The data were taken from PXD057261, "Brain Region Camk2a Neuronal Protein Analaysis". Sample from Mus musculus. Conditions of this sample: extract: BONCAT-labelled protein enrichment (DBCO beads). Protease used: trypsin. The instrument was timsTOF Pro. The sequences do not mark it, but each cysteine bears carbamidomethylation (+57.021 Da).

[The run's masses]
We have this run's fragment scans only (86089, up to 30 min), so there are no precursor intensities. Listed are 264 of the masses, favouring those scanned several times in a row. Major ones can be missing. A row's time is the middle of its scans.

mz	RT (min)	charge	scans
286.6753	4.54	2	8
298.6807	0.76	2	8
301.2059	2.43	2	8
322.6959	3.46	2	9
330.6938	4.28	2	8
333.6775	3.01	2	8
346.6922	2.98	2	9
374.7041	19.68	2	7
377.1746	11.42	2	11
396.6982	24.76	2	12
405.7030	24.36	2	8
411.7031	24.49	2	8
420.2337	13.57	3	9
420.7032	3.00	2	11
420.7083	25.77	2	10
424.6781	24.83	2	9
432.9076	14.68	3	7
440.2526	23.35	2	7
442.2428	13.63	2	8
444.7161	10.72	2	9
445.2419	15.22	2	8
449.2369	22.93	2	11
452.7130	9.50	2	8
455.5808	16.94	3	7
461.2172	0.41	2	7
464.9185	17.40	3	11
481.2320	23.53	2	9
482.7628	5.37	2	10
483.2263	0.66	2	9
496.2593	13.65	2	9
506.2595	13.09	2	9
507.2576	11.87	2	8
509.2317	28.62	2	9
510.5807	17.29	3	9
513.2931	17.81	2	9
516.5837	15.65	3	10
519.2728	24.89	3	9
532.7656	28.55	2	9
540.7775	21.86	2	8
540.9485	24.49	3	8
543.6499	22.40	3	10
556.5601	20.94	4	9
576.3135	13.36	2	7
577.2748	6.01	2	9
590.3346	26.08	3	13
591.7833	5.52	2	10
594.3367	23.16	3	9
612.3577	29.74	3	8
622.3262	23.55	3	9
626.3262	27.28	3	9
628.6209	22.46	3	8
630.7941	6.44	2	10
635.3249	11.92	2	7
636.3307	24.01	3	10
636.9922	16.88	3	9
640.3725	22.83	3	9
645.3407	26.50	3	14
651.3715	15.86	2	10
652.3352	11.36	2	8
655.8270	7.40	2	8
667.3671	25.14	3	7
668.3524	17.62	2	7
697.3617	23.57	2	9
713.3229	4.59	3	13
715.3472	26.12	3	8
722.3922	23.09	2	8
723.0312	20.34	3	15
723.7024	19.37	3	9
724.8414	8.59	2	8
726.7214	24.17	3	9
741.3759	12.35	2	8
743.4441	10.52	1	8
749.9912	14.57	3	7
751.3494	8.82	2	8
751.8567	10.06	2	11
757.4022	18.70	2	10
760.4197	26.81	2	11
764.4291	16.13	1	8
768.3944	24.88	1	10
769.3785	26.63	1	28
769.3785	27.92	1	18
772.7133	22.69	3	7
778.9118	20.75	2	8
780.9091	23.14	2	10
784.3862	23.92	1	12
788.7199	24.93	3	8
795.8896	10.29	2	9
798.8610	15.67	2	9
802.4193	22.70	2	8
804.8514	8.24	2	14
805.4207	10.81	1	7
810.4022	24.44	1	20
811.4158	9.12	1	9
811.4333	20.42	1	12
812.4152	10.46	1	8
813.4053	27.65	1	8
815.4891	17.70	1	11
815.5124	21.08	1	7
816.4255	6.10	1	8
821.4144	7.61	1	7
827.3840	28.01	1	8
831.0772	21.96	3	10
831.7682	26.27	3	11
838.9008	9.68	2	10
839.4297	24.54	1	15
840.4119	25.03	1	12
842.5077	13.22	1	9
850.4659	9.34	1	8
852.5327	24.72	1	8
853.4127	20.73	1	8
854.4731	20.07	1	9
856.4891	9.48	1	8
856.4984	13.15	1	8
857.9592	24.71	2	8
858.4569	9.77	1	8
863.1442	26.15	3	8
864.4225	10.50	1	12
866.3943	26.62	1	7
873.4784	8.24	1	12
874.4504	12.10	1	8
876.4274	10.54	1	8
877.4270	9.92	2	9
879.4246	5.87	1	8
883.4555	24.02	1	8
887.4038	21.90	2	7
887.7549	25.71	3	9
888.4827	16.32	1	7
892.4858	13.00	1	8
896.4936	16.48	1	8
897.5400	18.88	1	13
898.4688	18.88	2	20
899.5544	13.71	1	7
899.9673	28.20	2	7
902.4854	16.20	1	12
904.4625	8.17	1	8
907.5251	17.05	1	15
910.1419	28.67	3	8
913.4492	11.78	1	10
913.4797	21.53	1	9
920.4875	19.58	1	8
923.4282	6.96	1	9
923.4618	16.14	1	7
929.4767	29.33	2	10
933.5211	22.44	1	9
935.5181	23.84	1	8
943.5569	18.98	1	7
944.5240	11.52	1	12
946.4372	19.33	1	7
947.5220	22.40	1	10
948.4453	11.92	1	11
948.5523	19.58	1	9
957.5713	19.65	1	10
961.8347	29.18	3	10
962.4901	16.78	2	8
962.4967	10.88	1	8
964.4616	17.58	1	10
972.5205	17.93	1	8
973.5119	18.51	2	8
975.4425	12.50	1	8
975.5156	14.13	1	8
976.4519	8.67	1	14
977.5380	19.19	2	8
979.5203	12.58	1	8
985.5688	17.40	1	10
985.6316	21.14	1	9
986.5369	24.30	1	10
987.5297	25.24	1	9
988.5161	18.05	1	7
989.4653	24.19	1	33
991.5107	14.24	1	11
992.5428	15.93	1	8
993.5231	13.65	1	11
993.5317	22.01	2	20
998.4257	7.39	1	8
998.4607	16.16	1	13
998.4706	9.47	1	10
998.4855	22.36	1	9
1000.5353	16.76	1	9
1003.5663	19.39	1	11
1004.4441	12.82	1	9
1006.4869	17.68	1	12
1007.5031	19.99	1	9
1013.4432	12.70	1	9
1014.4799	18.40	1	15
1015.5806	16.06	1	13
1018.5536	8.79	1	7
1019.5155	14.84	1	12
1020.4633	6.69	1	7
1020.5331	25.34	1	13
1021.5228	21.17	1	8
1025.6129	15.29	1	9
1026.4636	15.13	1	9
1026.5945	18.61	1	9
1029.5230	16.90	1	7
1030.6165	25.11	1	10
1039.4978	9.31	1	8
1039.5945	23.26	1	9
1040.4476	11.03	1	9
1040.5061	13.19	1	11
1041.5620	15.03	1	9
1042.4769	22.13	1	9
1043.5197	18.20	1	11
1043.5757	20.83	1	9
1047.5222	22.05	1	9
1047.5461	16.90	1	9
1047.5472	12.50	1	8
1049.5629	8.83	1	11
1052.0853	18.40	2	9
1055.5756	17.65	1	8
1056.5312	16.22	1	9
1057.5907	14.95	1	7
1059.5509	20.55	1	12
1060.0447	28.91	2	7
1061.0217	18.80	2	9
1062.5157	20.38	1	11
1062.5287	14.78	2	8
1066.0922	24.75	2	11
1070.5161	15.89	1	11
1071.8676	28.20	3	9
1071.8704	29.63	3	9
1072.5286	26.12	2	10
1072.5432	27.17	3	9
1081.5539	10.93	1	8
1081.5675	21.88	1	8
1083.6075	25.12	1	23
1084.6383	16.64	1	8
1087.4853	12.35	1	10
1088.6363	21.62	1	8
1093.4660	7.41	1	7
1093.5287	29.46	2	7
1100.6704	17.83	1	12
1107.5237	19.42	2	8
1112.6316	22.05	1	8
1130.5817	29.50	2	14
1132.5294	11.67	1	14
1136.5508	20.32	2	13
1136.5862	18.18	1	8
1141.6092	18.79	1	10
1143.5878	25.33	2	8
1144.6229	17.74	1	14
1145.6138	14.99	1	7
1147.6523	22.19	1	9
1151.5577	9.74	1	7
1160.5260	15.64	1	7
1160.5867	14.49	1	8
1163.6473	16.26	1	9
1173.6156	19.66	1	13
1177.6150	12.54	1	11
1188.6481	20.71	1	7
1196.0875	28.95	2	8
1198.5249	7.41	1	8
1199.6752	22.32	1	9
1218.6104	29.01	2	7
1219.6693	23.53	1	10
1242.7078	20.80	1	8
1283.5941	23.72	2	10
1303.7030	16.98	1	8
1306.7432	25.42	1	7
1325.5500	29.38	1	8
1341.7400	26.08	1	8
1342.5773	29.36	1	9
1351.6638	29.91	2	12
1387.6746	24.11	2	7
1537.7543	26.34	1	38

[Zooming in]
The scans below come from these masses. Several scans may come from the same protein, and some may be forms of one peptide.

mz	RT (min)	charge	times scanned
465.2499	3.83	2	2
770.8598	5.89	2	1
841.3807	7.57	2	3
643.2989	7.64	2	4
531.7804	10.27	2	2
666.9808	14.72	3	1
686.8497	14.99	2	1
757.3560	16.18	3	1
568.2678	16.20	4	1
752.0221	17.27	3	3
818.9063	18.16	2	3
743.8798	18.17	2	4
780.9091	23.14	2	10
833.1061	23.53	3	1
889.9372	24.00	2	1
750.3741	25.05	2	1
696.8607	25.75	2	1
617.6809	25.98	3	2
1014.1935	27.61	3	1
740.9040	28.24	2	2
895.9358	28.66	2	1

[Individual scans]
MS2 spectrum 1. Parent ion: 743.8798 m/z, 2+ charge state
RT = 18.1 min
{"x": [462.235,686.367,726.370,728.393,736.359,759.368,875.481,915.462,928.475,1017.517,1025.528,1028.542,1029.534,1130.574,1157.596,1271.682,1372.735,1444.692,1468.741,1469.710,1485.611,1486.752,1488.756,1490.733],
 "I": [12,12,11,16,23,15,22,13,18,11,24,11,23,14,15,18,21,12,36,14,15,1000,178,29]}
Ion assignments:
| m/z | ion |
|---|---|
| 462.235 | y3 +WEK |
| 759.368 | y6 +PAE |
| 915.462 | y7 +R |
| 1157.596 | y9 +EL |
| 686.367 | y11++ +TL |
| 728.393 | b6 |
| 1025.528 | b9 +PAE |
| 1486.752 | precursor |
Match: DTLELRPAEWEK
Confidence in the match: fairly confident
Source protein: Adhesion G protein-coupled receptor B3 (Adgrb3, Q80ZF8)

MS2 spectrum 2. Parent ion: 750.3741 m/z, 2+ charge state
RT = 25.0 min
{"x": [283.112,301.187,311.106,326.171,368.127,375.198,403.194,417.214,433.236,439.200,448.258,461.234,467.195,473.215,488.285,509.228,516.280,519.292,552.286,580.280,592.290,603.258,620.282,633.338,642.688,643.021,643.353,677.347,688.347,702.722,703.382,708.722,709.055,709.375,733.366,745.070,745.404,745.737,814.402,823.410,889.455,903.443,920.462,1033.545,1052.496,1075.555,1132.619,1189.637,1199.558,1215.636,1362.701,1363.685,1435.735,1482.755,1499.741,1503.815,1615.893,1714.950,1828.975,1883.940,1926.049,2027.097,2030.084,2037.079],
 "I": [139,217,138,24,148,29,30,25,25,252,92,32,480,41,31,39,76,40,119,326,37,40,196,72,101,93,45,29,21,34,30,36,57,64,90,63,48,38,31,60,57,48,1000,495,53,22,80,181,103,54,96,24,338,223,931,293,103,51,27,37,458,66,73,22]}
Ion assignments:
| m/z | ion |
|---|---|
| 448.258 | y4 |
| 920.462 | y8 |
| 1033.545 | y9 +I |
| 1362.701 | y13 |
| 467.195 | b5 |
| 580.280 | b6 +I |
| 1052.496 | b10 |
| 903.443 | y8-NH3 |
| 552.286 | a6 |
| 1499.741 | precursor |
Match: HGSANINDRSMLGK
Confidence in the match: fairly confident
Source protein: phospholipase D (Pld1, F6WKY8)

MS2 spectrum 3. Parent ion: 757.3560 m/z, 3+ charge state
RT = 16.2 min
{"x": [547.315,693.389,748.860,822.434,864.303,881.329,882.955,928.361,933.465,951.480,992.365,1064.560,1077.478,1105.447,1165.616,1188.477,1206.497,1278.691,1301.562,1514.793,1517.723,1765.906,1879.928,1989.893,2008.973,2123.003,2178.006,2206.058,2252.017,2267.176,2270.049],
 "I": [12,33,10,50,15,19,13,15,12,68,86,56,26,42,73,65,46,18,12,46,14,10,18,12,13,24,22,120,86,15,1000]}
Ion assignments:
| m/z | ion |
|---|---|
| 693.389 | y6 |
| 822.434 | y7 +E |
| 951.480 | y8 +E |
| 1064.560 | y9 +L |
| 1165.616 | y10 +T |
| 1278.691 | y11 +I |
| 882.955 | y15++ |
| 1879.928 | y16 +D |
| 2123.003 | y18 +DQ |
| 864.303 | b7 |
| 992.365 | b8 +Q |
| 1105.447 | b9 +I |
| 1206.497 | b10 +T |
| 933.465 | y8-H2O |
| 928.361 | b8-CH4SO |
| 1188.477 | b10-H2O |
| 1301.562 | b11-H2O |
| 2270.049 | precursor |
Match: M[+15.9949]DQDKDDQITLEEFKEAAK
Confidence in the match: confident
Source protein: Hippocalcin-like protein 4 (Hpcal4, Q8BGZ1)

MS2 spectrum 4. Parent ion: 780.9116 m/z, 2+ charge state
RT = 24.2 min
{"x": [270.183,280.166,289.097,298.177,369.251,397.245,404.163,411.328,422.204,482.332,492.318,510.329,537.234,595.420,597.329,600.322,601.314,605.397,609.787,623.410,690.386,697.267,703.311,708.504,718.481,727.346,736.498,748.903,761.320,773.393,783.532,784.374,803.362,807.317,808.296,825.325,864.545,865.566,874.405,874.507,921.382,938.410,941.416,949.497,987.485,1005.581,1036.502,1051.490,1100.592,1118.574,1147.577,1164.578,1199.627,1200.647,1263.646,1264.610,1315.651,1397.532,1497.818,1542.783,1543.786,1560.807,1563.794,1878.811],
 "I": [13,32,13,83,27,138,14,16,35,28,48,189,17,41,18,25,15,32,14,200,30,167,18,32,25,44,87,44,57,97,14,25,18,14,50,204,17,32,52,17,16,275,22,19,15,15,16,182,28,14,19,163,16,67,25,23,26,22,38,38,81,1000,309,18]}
Ion assignments:
| m/z | ion |
|---|---|
| 422.204 | y3 +M[+15.9949]QK |
| 537.234 | y4 +D |
| 697.267 | y5 +C |
| 825.325 | y6 +Q |
| 938.410 | y7 +L |
| 1051.490 | y8 +L |
| 1164.578 | y9 +L |
| 1263.646 | y10 +V |
| 298.177 | b3 +PSI |
| 397.245 | b4 +V |
| 510.329 | b5 +L |
| 623.410 | b6 +L |
| 736.498 | b7 +L |
| 807.317 | y6-H2O |
| 808.296 | y6-NH3 |
| 404.163 | y6-H2O++ |
| 874.405 | y7-CH4SO |
| 921.382 | y7-NH3 |
| 280.166 | b3-H2O |
| 492.318 | b5-H2O |
| 605.397 | b6-H2O |
| 718.481 | b7-H2O |
| 270.183 | a3 |
| 369.251 | a4 |
| 482.332 | a5 |
| 595.420 | a6 |
| 708.504 | a7 |
| 1560.807 | precursor |
| 289.097 | internal-QC |
Match: PSIVLLLQCDM[+15.9949]QK
Confidence in the match: confident
Source protein: Hippocalcin-like protein 4 (Hpcal4, Q8BGZ1)

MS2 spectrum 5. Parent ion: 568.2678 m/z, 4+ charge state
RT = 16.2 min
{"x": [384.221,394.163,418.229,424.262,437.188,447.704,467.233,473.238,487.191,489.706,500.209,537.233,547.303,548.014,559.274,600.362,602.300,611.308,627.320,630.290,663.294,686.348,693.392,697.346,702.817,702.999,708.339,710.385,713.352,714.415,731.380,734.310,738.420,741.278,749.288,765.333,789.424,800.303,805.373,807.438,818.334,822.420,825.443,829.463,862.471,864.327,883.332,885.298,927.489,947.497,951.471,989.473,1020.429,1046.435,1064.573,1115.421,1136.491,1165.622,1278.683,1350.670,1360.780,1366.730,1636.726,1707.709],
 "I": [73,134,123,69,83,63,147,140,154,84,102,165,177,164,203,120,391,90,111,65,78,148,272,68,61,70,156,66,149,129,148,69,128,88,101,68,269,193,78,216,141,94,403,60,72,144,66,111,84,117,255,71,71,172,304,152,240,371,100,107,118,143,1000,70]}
The same neutral mass as scan 3, at another charge and at about the same time. Shared peaks include that scan's y6, y7, y8, y9, y10 and y11.
Ion assignments:
| m/z | ion |
|---|---|
| 418.229 | y4 |
| 693.392 | y6 +FK |
| 822.420 | y7 +E |
| 951.471 | y8 +E |
| 1064.573 | y9 +L |
| 1165.622 | y10 +T |
| 1278.683 | y11 +I |
| 627.320 | y16+++ |
| 708.339 | y18+++ +DQ |
| 749.288 | b6 |
| 467.233 | y8-H2O++ |
| 800.303 | b7-CH4SO |
| 1707.709 | b14-NH3 |
Match: M[+15.9949]DQDKDDQITLEEFKEAAK
Confidence in the match: confident
Source protein: Hippocalcin-like protein 4 (Hpcal4, Q8BGZ1)

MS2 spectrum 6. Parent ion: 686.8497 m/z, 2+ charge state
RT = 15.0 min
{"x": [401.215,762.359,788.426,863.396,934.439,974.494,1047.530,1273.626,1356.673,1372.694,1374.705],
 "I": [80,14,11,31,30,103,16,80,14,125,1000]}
Ion assignments:
| m/z | ion |
|---|---|
| 762.359 | y6 |
| 934.439 | y8 +AT |
| 1047.530 | y9 +L |
| 1273.626 | y11 +PE |
| 1372.694 | precursor |
Match: VPELATCQELGR
Confidence in the match: fairly confident
Source protein: Spectrin beta chain (Sptbn4, E9PX29)

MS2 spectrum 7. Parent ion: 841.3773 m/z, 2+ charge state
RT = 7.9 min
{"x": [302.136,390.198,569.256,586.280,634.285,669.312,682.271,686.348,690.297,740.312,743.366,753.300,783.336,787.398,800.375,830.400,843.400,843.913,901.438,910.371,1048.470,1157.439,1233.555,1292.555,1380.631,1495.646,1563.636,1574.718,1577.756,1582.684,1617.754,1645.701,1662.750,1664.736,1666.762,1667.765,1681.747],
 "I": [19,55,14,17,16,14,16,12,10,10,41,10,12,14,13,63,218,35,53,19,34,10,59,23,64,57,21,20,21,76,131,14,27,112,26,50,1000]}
Ion assignments:
| m/z | ion |
|---|---|
| 390.198 | y4 |
| 1380.631 | y14 |
| 1495.646 | y15 +D |
| 1582.684 | y16 +S |
| 302.136 | b3 +VSD |
| 586.280 | b6 +VGQ |
| 1292.555 | b13 |
| 783.336 | y16-NH3++ |
| 569.256 | b6-NH3 |
| 1681.747 | precursor |
Match: VSDVGQM[+15.9949]ASGMNVDAGK
Confidence in the match: doubtful
Lower-ranked matches: VSDVGQMASGM[+15.9949]NVDAGK (doubtful)

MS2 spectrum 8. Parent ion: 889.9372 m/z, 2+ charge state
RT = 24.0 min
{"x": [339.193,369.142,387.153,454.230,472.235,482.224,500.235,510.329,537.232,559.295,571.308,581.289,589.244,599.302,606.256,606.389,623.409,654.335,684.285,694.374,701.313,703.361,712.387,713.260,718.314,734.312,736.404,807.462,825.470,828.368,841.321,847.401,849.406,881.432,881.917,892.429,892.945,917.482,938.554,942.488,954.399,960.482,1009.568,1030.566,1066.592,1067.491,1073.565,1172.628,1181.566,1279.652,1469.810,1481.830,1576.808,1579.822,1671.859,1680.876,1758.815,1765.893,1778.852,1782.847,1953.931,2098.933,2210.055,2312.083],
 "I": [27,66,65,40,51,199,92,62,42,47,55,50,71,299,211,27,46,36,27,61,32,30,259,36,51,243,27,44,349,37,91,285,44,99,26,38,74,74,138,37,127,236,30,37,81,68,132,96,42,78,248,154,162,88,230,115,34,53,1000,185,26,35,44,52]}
Ion assignments:
| m/z | ion |
|---|---|
| 713.260 | y5 |
| 841.321 | y6 +Q |
| 954.399 | y7 +L |
| 1067.491 | y8 +L |
| 1279.652 | y10 +VL |
| 1576.808 | y13 +PSI |
| 387.153 | b4 |
| 500.235 | b5 +I |
| 599.302 | b6 +V |
| 712.387 | b7 +L |
| 825.470 | b8 +L |
| 938.554 | b9 +L |
| 369.142 | b4-H2O |
| 482.224 | b5-H2O |
| 581.289 | b6-H2O |
| 694.374 | b7-H2O |
| 807.462 | b8-H2O |
| 571.308 | a6 |
| 881.432 | precursor-NH3++ |
| 510.329 | internal-PSIVL |
| 623.409 | internal-PSIVLL |
Match: SDPSIVLLLQCDM[+31.9898]QK
Confidence in the match: fairly confident
Source protein: Hippocalcin-like protein 4 (Hpcal4, Q8BGZ1)

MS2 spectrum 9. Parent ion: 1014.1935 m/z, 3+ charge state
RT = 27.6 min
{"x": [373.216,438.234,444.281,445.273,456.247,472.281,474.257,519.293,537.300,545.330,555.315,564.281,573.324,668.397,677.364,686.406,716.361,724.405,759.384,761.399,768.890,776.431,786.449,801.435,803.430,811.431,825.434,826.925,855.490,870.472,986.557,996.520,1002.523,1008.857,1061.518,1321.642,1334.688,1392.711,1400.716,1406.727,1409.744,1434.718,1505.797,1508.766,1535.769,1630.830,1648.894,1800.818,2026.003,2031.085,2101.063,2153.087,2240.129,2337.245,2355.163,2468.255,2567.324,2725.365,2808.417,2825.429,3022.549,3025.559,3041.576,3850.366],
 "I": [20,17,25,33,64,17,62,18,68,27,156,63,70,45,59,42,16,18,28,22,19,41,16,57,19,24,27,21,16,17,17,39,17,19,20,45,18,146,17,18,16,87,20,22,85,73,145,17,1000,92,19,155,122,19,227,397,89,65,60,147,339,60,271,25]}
Ion assignments:
| m/z | ion |
|---|---|
| 564.281 | y5 |
| 677.364 | y6 +I |
| 776.431 | y7 +V |
| 996.520 | y9 +GY |
| 1392.711 | y13 |
| 1505.797 | y14 +I |
| 2153.087 | y21 |
| 2240.129 | y22 +S |
| 2355.163 | y23 +D |
| 2468.255 | y24 +I |
| 2567.324 | y25 +V |
| 1334.688 | y26++ +T |
| 2725.365 | y27 +G |
| 474.257 | b5 |
| 573.324 | b6 +V |
| 686.406 | b7 +I |
| 801.435 | b8 +D |
| 1535.769 | b16 |
| 2808.417 | y28-H2O |
| 456.247 | b5-H2O |
| 555.315 | b6-H2O |
| 668.397 | b7-H2O |
| 759.384 | b16-H2O++ |
| 1630.830 | b17-H2O |
| 545.330 | a6 |
Match: TLTGTVIDSGD[-18.0106]GVTHVIPVAEGYVIGSCIK
Confidence in the match: doubtful
Lower-ranked matches: TLTGTVIDSGDGVT[-18.0106]HVIPVAEGYVIGSCIK (doubtful); TLTGTVIDS[-18.0106]GDGVTHVIPVAEGYVIGSCIK (doubtful)
Source protein: Actin-related protein 3 (Actr3, Q99JY9), if the peptide is right

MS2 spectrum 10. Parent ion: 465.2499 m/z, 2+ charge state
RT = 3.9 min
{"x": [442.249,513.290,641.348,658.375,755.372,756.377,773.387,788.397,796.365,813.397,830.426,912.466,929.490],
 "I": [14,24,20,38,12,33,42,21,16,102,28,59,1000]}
Ion assignments:
| m/z | ion |
|---|---|
| 658.375 | y5 |
| 773.387 | y6 +D |
| 830.426 | y7 +G |
| 755.372 | b7 |
| 442.249 | y3-NH3 |
| 513.290 | y4-NH3 |
| 641.348 | y5-NH3 |
| 756.377 | y6-NH3 |
| 813.397 | y7-NH3 |
| 929.490 | precursor |
Match: VGDQAQRR
Confidence in the match: confident
Source protein: Actin-related protein 3 (Actr3, Q99JY9)

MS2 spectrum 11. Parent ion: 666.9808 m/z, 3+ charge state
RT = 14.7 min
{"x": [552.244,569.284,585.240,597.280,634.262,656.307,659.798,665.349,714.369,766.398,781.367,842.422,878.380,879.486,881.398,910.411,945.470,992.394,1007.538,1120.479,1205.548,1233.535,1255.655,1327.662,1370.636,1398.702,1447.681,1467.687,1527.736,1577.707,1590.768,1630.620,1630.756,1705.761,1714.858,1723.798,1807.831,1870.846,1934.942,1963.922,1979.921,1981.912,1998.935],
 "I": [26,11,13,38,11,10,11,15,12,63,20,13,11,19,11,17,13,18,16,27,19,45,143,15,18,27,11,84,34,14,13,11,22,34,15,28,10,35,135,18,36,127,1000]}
Ion assignments:
| m/z | ion |
|---|---|
| 665.349 | y5 |
| 766.398 | y6 +T |
| 879.486 | y7 +I |
| 1007.538 | y8 +Q |
| 1723.798 | y14 |
| 1870.846 | y15 +M[+15.9949] |
| 634.262 | b5 |
| 992.394 | b8 +KDD |
| 1120.479 | b9 +Q |
| 1233.535 | b10 +I |
| 1447.681 | b12 +TL |
| 1705.761 | b14 +EE |
| 1590.768 | y13-H2O |
| 1205.548 | a10 |
| 1998.935 | precursor |
Match: KM[+15.9949]DQDKDDQITLEEFK
Confidence in the match: fairly confident
Source protein: Hippocalcin-like protein 4 (Hpcal4, Q8BGZ1)

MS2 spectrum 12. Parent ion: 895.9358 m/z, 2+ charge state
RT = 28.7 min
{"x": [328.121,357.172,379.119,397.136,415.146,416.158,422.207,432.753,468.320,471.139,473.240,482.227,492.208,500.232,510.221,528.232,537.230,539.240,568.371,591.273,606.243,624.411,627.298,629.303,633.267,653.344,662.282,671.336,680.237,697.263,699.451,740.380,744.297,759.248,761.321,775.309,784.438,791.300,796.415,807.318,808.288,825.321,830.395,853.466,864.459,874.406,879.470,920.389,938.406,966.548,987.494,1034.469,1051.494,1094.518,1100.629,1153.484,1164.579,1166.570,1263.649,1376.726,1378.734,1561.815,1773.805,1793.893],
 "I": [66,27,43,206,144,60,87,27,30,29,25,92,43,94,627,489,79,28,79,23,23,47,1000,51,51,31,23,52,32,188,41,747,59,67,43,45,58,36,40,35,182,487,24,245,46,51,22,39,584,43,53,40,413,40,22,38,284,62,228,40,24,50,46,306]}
Relative to scan 4, the neutral mass is about 230.05 Da heavier. The peaks in common include that scan's y3, y4, y5, y6, y7, y8, y9 and y10. Moved by the same mass: scan 4's b3 to 528.232 (b5 here), b4 to 627.298 (b6 here), b5 to 740.380 (b7 here), b6 to 853.466 (b8 here), b7 to 966.548 (b9 here).
Ion assignments:
| m/z | ion |
|---|---|
| 422.207 | y3 +M[+15.9949]QK |
| 537.230 | y4 +D |
| 697.263 | y5 +C |
| 825.321 | y6 +Q |
| 938.406 | y7 +L |
| 1051.494 | y8 +L |
| 1164.579 | y9 +L |
| 1263.649 | y10 +V |
| 1376.726 | y11 +I |
| 415.146 | b4 |
| 528.232 | b5 +I |
| 627.298 | b6 +V |
| 740.380 | b7 +L |
| 853.466 | b8 +L |
| 966.548 | b9 +L |
| 633.267 | y5-CH4SO |
| 680.237 | y5-NH3 |
| 761.321 | y6-CH4SO |
| 807.318 | y6-H2O |
| 808.288 | y6-NH3 |
| 874.406 | y7-CH4SO |
| 920.389 | y7-H2O |
| 987.494 | y8-CH4SO |
| 1034.469 | y8-NH3 |
| 397.136 | b4-H2O |
| 510.221 | b5-H2O |
| 500.232 | a5 |
| 468.320 | internal-LLLQ |
Match: [+27.9949]-SDPSIVLLLQCDM[+15.9949]QK
Confidence in the match: fairly confident
Source protein: Hippocalcin-like protein 4 (Hpcal4, Q8BGZ1)

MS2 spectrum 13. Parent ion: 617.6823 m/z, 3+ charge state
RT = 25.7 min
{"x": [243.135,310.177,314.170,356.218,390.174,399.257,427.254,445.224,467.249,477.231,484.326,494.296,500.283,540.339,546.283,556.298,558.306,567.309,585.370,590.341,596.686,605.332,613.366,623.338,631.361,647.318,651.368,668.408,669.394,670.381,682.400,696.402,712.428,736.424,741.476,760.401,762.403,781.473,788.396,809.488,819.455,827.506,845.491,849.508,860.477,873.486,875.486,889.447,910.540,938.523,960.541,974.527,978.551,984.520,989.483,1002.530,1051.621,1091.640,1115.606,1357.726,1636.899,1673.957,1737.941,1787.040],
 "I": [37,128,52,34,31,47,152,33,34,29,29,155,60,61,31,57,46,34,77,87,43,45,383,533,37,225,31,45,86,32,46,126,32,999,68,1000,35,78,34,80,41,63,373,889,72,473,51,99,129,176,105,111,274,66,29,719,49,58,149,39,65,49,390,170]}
Ion assignments:
| m/z | ion |
|---|---|
| 310.177 | y2 +YK |
| 494.296 | y4 +AI |
| 623.338 | y5 +E |
| 736.424 | y6 +I |
| 849.508 | y7 +I |
| 978.551 | y8 +E |
| 1091.640 | y9 +L |
| 1636.899 | y13 |
| 1737.941 | y14 +T |
| 484.326 | b4 |
| 613.366 | b5 +E |
| 760.401 | b6 +M[+15.9949] |
| 873.486 | b7 +L |
| 1002.530 | b8 +E |
| 1115.606 | b9 +I |
| 558.306 | b9++ |
| 1357.726 | b11 +IE |
| 605.332 | y5-H2O |
| 960.541 | y8-H2O |
| 1673.957 | y14-CH4SO |
| 860.477 | y14-H2O++ |
| 696.402 | b6-CH4SO |
| 809.488 | b7-CH4SO |
| 984.520 | b8-H2O |
| 1051.621 | b9-CH4SO |
| 585.370 | a5 |
| 845.491 | a7 |
| 974.527 | a8 |
| 243.135 | internal-LE |
| 314.170 | internal-IEA |
| 356.218 | internal-LEI |
| 427.254 | internal-IIEA |
| 477.231 | internal-EAIY |
| 500.283 | internal-TRLE |
Match: ITRLEM[+15.9949]LEIIEAIYK
Confidence in the match: confident
Source protein: Hippocalcin-like protein 4 (Hpcal4, Q8BGZ1)

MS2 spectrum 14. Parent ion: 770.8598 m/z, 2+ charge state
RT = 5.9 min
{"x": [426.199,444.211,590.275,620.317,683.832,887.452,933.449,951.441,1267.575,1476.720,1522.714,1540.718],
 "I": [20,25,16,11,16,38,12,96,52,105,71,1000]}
Ion assignments:
| m/z | ion |
|---|---|
| 620.317 | y5 |
| 951.441 | y8 +PSM[+15.9949] |
| 1267.575 | y11 +STQ |
| 683.832 | y12++ +V |
| 590.275 | b6 |
| 444.211 | b5-H2O |
| 1540.718 | precursor |
Match: SSVSTQPSM[+15.9949]KEESK
Confidence in the match: fairly confident
Source protein: Adhesion G protein-coupled receptor B3 (Adgrb3, Q80ZF8)

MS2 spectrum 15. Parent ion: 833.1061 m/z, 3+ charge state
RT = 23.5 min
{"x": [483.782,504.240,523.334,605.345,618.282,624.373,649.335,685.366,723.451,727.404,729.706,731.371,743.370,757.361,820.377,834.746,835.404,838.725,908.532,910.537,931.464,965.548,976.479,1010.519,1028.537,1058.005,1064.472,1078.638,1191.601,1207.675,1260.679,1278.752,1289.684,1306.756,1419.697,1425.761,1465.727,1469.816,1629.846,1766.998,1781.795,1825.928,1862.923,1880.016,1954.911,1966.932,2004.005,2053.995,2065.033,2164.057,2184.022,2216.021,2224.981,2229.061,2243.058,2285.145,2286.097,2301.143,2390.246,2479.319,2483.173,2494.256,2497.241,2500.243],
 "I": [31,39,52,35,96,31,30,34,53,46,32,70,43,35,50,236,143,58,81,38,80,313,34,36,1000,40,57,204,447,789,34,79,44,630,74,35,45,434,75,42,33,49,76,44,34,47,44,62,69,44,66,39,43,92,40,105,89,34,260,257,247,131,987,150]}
Ion assignments:
| m/z | ion |
|---|---|
| 504.240 | y4 |
| 618.282 | y5 +N |
| 731.371 | y6 +L |
| 1028.537 | y9 +PSI |
| 1191.601 | y10 +Y |
| 1419.697 | y12 +EV |
| 523.334 | b5 |
| 624.373 | b6 +T |
| 723.451 | b7 +V |
| 908.532 | b9 +NA |
| 965.548 | b10 +G |
| 1078.638 | b11 +L |
| 1207.675 | b12 +E |
| 1306.756 | b13 +V |
| 1469.816 | b14 +Y |
| 1766.998 | b17 +PSI |
| 1010.519 | y9-H2O |
| 1278.752 | a13 |
Match: ARPVVTVNAGLEVYPSILNQDNK
Confidence in the match: fairly confident
Source protein: Integrin alpha-V (Itgav, P43406)

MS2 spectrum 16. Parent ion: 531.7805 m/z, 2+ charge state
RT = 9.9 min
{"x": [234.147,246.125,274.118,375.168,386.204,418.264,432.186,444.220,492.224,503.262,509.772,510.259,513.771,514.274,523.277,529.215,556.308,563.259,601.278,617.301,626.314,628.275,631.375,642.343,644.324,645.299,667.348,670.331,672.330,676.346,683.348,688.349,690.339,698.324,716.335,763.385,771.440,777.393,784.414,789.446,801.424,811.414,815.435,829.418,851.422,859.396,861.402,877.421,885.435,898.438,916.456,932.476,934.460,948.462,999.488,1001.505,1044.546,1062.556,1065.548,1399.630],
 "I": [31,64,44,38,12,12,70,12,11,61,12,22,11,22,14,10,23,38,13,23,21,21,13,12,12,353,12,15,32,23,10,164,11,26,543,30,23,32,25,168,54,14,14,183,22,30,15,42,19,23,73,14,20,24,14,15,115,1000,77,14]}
Ion assignments: -
Match: no reliable match

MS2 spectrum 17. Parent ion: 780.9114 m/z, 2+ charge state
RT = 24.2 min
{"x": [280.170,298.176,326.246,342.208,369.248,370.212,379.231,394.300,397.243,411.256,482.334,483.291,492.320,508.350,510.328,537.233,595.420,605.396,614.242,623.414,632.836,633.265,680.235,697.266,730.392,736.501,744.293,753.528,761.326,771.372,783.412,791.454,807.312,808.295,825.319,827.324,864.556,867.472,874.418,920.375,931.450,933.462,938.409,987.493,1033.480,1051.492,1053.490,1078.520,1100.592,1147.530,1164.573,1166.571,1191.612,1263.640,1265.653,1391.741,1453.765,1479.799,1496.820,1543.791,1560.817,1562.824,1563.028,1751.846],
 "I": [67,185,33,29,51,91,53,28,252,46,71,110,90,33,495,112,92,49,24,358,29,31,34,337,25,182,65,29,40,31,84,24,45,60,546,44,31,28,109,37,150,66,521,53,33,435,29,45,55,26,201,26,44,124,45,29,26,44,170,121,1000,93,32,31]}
Same precursor as scan 4 and at about the same time. Shared peaks include scan 4's b7, y4, y5, y6, y7, y8, y9 and y10.
Ion assignments:
| m/z | ion |
|---|---|
| 537.233 | y4 |
| 697.266 | y5 +C |
| 825.319 | y6 +Q |
| 938.409 | y7 +L |
| 1051.492 | y8 +L |
| 1164.573 | y9 +L |
| 1263.640 | y10 +V |
| 298.176 | b3 +PSI |
| 397.243 | b4 +V |
| 510.328 | b5 +L |
| 623.414 | b6 +L |
| 736.501 | b7 +L |
| 864.556 | b8 +Q |
| 633.265 | y5-CH4SO |
| 680.235 | y5-NH3 |
| 761.326 | y6-CH4SO |
| 807.312 | y6-H2O |
| 808.295 | y6-NH3 |
| 987.493 | y8-CH4SO |
| 1033.480 | y8-H2O |
| 280.170 | b3-H2O |
| 379.231 | b4-H2O |
| 492.320 | b5-H2O |
| 605.396 | b6-H2O |
| 369.248 | a4 |
| 482.334 | a5 |
| 595.420 | a6 |
| 1560.817 | precursor |
| 326.246 | internal-IVL |
Match: PSIVLLLQCDM[+15.9949]QK
Confidence in the match: confident
Source protein: Hippocalcin-like protein 4 (Hpcal4, Q8BGZ1)

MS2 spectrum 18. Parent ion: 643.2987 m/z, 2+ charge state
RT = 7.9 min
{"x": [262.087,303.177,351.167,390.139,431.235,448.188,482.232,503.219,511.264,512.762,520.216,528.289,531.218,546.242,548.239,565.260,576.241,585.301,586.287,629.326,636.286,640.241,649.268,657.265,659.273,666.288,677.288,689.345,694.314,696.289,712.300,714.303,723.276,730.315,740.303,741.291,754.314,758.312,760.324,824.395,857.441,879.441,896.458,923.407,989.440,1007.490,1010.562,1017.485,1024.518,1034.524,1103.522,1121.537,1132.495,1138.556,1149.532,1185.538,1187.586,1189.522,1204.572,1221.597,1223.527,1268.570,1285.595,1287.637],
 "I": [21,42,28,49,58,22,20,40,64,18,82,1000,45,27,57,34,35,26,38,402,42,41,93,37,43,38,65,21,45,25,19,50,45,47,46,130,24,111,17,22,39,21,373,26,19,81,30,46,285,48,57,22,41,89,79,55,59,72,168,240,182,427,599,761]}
Ion assignments:
| m/z | ion |
|---|---|
| 303.177 | y2 +QR |
| 431.235 | y3 +Q |
| 528.289 | y4 +P |
| 896.458 | y8 |
| 1024.518 | y9 +Q |
| 512.762 | y9++ |
| 1138.556 | y10 +N |
| 262.087 | b2 +M[+15.9949]N |
| 390.139 | b3 +Q |
| 657.265 | b6 +D[-18.0106]GL |
| 758.312 | b7 +T |
| 511.264 | y4-NH3 |
| 1007.490 | y9-NH3 |
| 1121.537 | y10-NH3 |
| 640.241 | b6-NH3 |
| 694.314 | b7-CH4SO |
| 740.303 | b7-H2O |
| 741.291 | b7-NH3 |
| 730.315 | a7 |
| 1285.595 | precursor |
Match: M[+15.9949]NQD[-18.0106]GLTPQQR
Confidence in the match: fairly confident
Source protein: Hippocalcin-like protein 4 (Hpcal4, Q8BGZ1)

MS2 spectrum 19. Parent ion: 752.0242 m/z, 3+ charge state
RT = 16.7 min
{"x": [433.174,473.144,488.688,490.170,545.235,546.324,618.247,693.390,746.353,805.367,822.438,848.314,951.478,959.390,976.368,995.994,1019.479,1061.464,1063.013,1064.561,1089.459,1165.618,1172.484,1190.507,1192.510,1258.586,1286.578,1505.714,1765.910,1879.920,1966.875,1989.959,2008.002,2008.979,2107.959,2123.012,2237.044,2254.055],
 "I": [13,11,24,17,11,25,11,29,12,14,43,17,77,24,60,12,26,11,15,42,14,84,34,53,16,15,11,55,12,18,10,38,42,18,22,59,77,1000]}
Compared with scan 5, the neutral mass is about 15.99 Da lighter. Shared peaks include scan 5's y6, y7, y8, y9 and y10.
Ion assignments:
| m/z | ion |
|---|---|
| 546.324 | y5 |
| 693.390 | y6 +F |
| 822.438 | y7 +E |
| 951.478 | y8 +E |
| 1064.561 | y9 +L |
| 1165.618 | y10 +T |
| 1879.920 | y16 |
| 2008.002 | y17 +Q |
| 2123.012 | y18 +D |
| 490.170 | b4 |
| 618.247 | b5 +K |
| 848.314 | b7 +DD |
| 976.368 | b8 +Q |
| 488.688 | b8++ |
| 1089.459 | b9 +I |
| 545.235 | b9++ |
| 1190.507 | b10 +T |
| 2107.959 | b18 |
| 1989.959 | y17-H2O |
| 995.994 | y17-NH3++ |
| 1172.484 | b10-H2O |
| 1286.578 | b11-NH3 |
| 1061.464 | a9 |
| 746.353 | precursor-NH3+++ |
| 2254.055 | precursor |
Match: MDQDKDDQITLEEFKEAAK
Confidence in the match: confident
Source protein: Hippocalcin-like protein 4 (Hpcal4, Q8BGZ1)

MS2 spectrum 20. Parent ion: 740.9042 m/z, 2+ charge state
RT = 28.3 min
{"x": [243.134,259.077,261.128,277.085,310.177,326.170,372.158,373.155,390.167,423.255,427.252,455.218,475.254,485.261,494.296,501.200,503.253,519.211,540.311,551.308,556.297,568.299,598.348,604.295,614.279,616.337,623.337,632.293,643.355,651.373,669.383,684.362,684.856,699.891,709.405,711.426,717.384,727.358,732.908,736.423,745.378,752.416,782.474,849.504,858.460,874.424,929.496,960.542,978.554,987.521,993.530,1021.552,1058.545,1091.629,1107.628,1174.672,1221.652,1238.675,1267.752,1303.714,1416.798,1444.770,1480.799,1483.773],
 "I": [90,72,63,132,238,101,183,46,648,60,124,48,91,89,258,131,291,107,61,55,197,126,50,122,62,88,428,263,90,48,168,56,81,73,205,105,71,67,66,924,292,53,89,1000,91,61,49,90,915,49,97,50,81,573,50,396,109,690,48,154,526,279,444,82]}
Compared with scan 13, the neutral mass is about 370.23 Da lighter. The peaks in common include scan 13's y2, y4, y5, y6, y7, y8 and y9. Moved by the same mass: scan 13's b5 to 243.134 (b2 here), b6 to 390.167 (b3 here), b7 to 503.253 (b4 here), b8 to 632.293 (b5 here), b9 to 745.378 (b6 here).
Ion assignments:
| m/z | ion |
|---|---|
| 310.177 | y2 +YK |
| 423.255 | y3 +I |
| 494.296 | y4 +A |
| 623.337 | y5 +E |
| 736.423 | y6 +I |
| 849.504 | y7 +I |
| 978.554 | y8 +E |
| 1091.629 | y9 +L |
| 1238.675 | y10 +M[+15.9949] |
| 684.362 | y11++ +E |
| 243.134 | b2 +LE |
| 390.167 | b3 +M[+15.9949] |
| 503.253 | b4 +L |
| 632.293 | b5 +E |
| 745.378 | b6 +I |
| 858.460 | b7 +I |
| 987.521 | b8 +E |
| 1058.545 | b9 +A |
| 960.542 | y8-H2O |
| 1174.672 | y10-CH4SO |
| 1221.652 | y10-NH3 |
| 1303.714 | y11-CH4SO |
| 326.170 | b3-CH4SO |
| 372.158 | b3-H2O |
| 568.299 | b5-CH4SO |
| 614.279 | b5-H2O |
| 727.358 | b6-H2O |
| 1107.628 | b10-CH4SO |
| 475.254 | a4 |
| 717.384 | a6 |
| 1480.799 | precursor |
| 261.128 | internal-M[+15.9949]L |
| 277.085 | internal-EM[+15.9949] |
| 427.252 | internal-IIEA |
| 485.261 | internal-EIIE |
| 519.211 | internal-EM[+15.9949]LE |
Match: LEM[+15.9949]LEIIEAIYK
Confidence in the match: confident
Source protein: Hippocalcin-like protein 4 (Hpcal4, Q8BGZ1)

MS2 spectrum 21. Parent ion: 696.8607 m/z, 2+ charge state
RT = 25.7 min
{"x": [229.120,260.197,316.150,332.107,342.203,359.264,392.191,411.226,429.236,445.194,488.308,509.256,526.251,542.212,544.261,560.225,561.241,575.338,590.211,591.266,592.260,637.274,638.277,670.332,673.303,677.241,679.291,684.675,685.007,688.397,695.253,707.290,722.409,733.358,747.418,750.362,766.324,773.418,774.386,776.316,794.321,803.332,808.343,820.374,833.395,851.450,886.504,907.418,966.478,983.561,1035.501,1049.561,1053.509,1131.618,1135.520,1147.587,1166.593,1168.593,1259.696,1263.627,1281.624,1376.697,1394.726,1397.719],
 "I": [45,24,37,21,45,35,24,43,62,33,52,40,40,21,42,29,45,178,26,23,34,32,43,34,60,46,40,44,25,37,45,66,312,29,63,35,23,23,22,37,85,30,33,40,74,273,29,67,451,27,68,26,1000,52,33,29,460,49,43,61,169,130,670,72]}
Ion assignments:
| m/z | ion |
|---|---|
| 1049.561 | y8 |
| 229.120 | b2 +DL |
| 445.194 | b4 +DT |
| 592.260 | b5 +F |
| 820.374 | b7 +LD |
| 1147.587 | y9-NH3 |
| 1259.696 | y10-H2O |
| 316.150 | a3 |
Match: DLDTFLDWLVR
Confidence in the match: doubtful
Source protein: Spectrin beta chain (Sptbn4, E9PX29), if the peptide is right
Likely interfering peptide: LDISDEFSEVIK, 2+, precursor 697.86. Ions: y2 260.197, b3 342.203, y3 359.264, b4 429.236, y4 488.308, b5 544.261, y5 575.338, b6 673.303, y6 722.409, y7 851.450, y8 966.478, y9 1053.509, b10 1135.520, y10 1166.593, y11 1281.624

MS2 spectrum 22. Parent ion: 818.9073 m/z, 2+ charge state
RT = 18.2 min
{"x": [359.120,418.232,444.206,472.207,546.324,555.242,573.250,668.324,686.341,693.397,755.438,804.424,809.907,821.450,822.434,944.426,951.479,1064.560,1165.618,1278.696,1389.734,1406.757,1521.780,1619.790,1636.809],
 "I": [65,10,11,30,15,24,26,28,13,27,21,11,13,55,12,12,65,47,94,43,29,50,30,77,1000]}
Compared with scan 19, the neutral mass is about 617.25 Da lighter. The peaks in common include that scan's y5, y6, y7, y8, y9 and y10. Shifted by that mass: that scan's b8 to 359.120 (b3 here), b9 to 472.207 (b4 here), b10 to 573.250 (b5 here).
Ion assignments:
| m/z | ion |
|---|---|
| 418.232 | y4 |
| 546.324 | y5 +K |
| 693.397 | y6 +F |
| 822.434 | y7 +E |
| 951.479 | y8 +E |
| 1064.560 | y9 +L |
| 1165.618 | y10 +T |
| 1278.696 | y11 +I |
| 1406.757 | y12 +Q |
| 1521.780 | y13 +D |
| 359.120 | b3 +DDQ |
| 472.207 | b4 +I |
| 573.250 | b5 +T |
| 686.341 | b6 +L |
| 944.426 | b8 +EE |
| 804.424 | y7-H2O |
| 1389.734 | y12-NH3 |
| 555.242 | b5-H2O |
| 668.324 | b6-H2O |
| 444.206 | a4 |
| 809.907 | precursor-H2O++ |
| 1636.809 | precursor |
Match: DDQITLEEFKEAAK
Confidence in the match: confident
Source protein: Hippocalcin-like protein 4 (Hpcal4, Q8BGZ1)

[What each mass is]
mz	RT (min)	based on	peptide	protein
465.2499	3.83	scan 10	VGDQAQRR	Actr3
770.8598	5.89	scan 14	SSVSTQPSM[+15.9949]KEESK	Adgrb3
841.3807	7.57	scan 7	VSDVGQM[+15.9949]ASGMNVDAGK (only a guess)	-
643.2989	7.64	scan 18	M[+15.9949]NQD[-18.0106]GLTPQQR	Hpcal4
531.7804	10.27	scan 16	not assigned	-
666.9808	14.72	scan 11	KM[+15.9949]DQDKDDQITLEEFK	Hpcal4
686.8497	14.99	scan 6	VPELATCQELGR	Sptbn4
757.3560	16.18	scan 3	M[+15.9949]DQDKDDQITLEEFKEAAK	Hpcal4
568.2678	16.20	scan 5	M[+15.9949]DQDKDDQITLEEFKEAAK	Hpcal4
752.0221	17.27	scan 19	MDQDKDDQITLEEFKEAAK	Hpcal4
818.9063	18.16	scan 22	DDQITLEEFKEAAK	Hpcal4
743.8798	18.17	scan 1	DTLELRPAEWEK	Adgrb3
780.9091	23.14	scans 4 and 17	PSIVLLLQCDM[+15.9949]QK	Hpcal4
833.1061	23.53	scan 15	ARPVVTVNAGLEVYPSILNQDNK	Itgav
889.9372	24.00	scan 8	SDPSIVLLLQCDM[+31.9898]QK	Hpcal4
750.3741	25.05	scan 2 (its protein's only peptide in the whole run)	HGSANINDRSMLGK	Pld1 (rests on one peptide)
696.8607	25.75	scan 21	DLDTFLDWLVR (only a guess)	Sptbn4, if the peptide is right
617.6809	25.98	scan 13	ITRLEM[+15.9949]LEIIEAIYK	Hpcal4
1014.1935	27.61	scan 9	TLTGTVIDSGD[-18.0106]GVTHVIPVAEGYVIGSCIK (only a guess)	Actr3, if the peptide is right
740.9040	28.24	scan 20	LEM[+15.9949]LEIIEAIYK	Hpcal4
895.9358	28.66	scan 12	[+27.9949]-SDPSIVLLLQCDM[+15.9949]QK	Hpcal4

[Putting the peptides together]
- Scans 1 and 14: 2 peptides of Adhesion G protein-coupled receptor B3 (Adgrb3, Q80ZF8). These scans cover residues 1314-1327 and 1494-1505 of its 1522 residues.
- Scans 3, 4, 5, 8, 11, 12, 13, 17, 18, 19, 20 and 22: 8 peptides of Hippocalcin-like protein 4 (Hpcal4, Q8BGZ1). These scans cover residues 116-130, 140-150 and 157-191 of its 191 residues.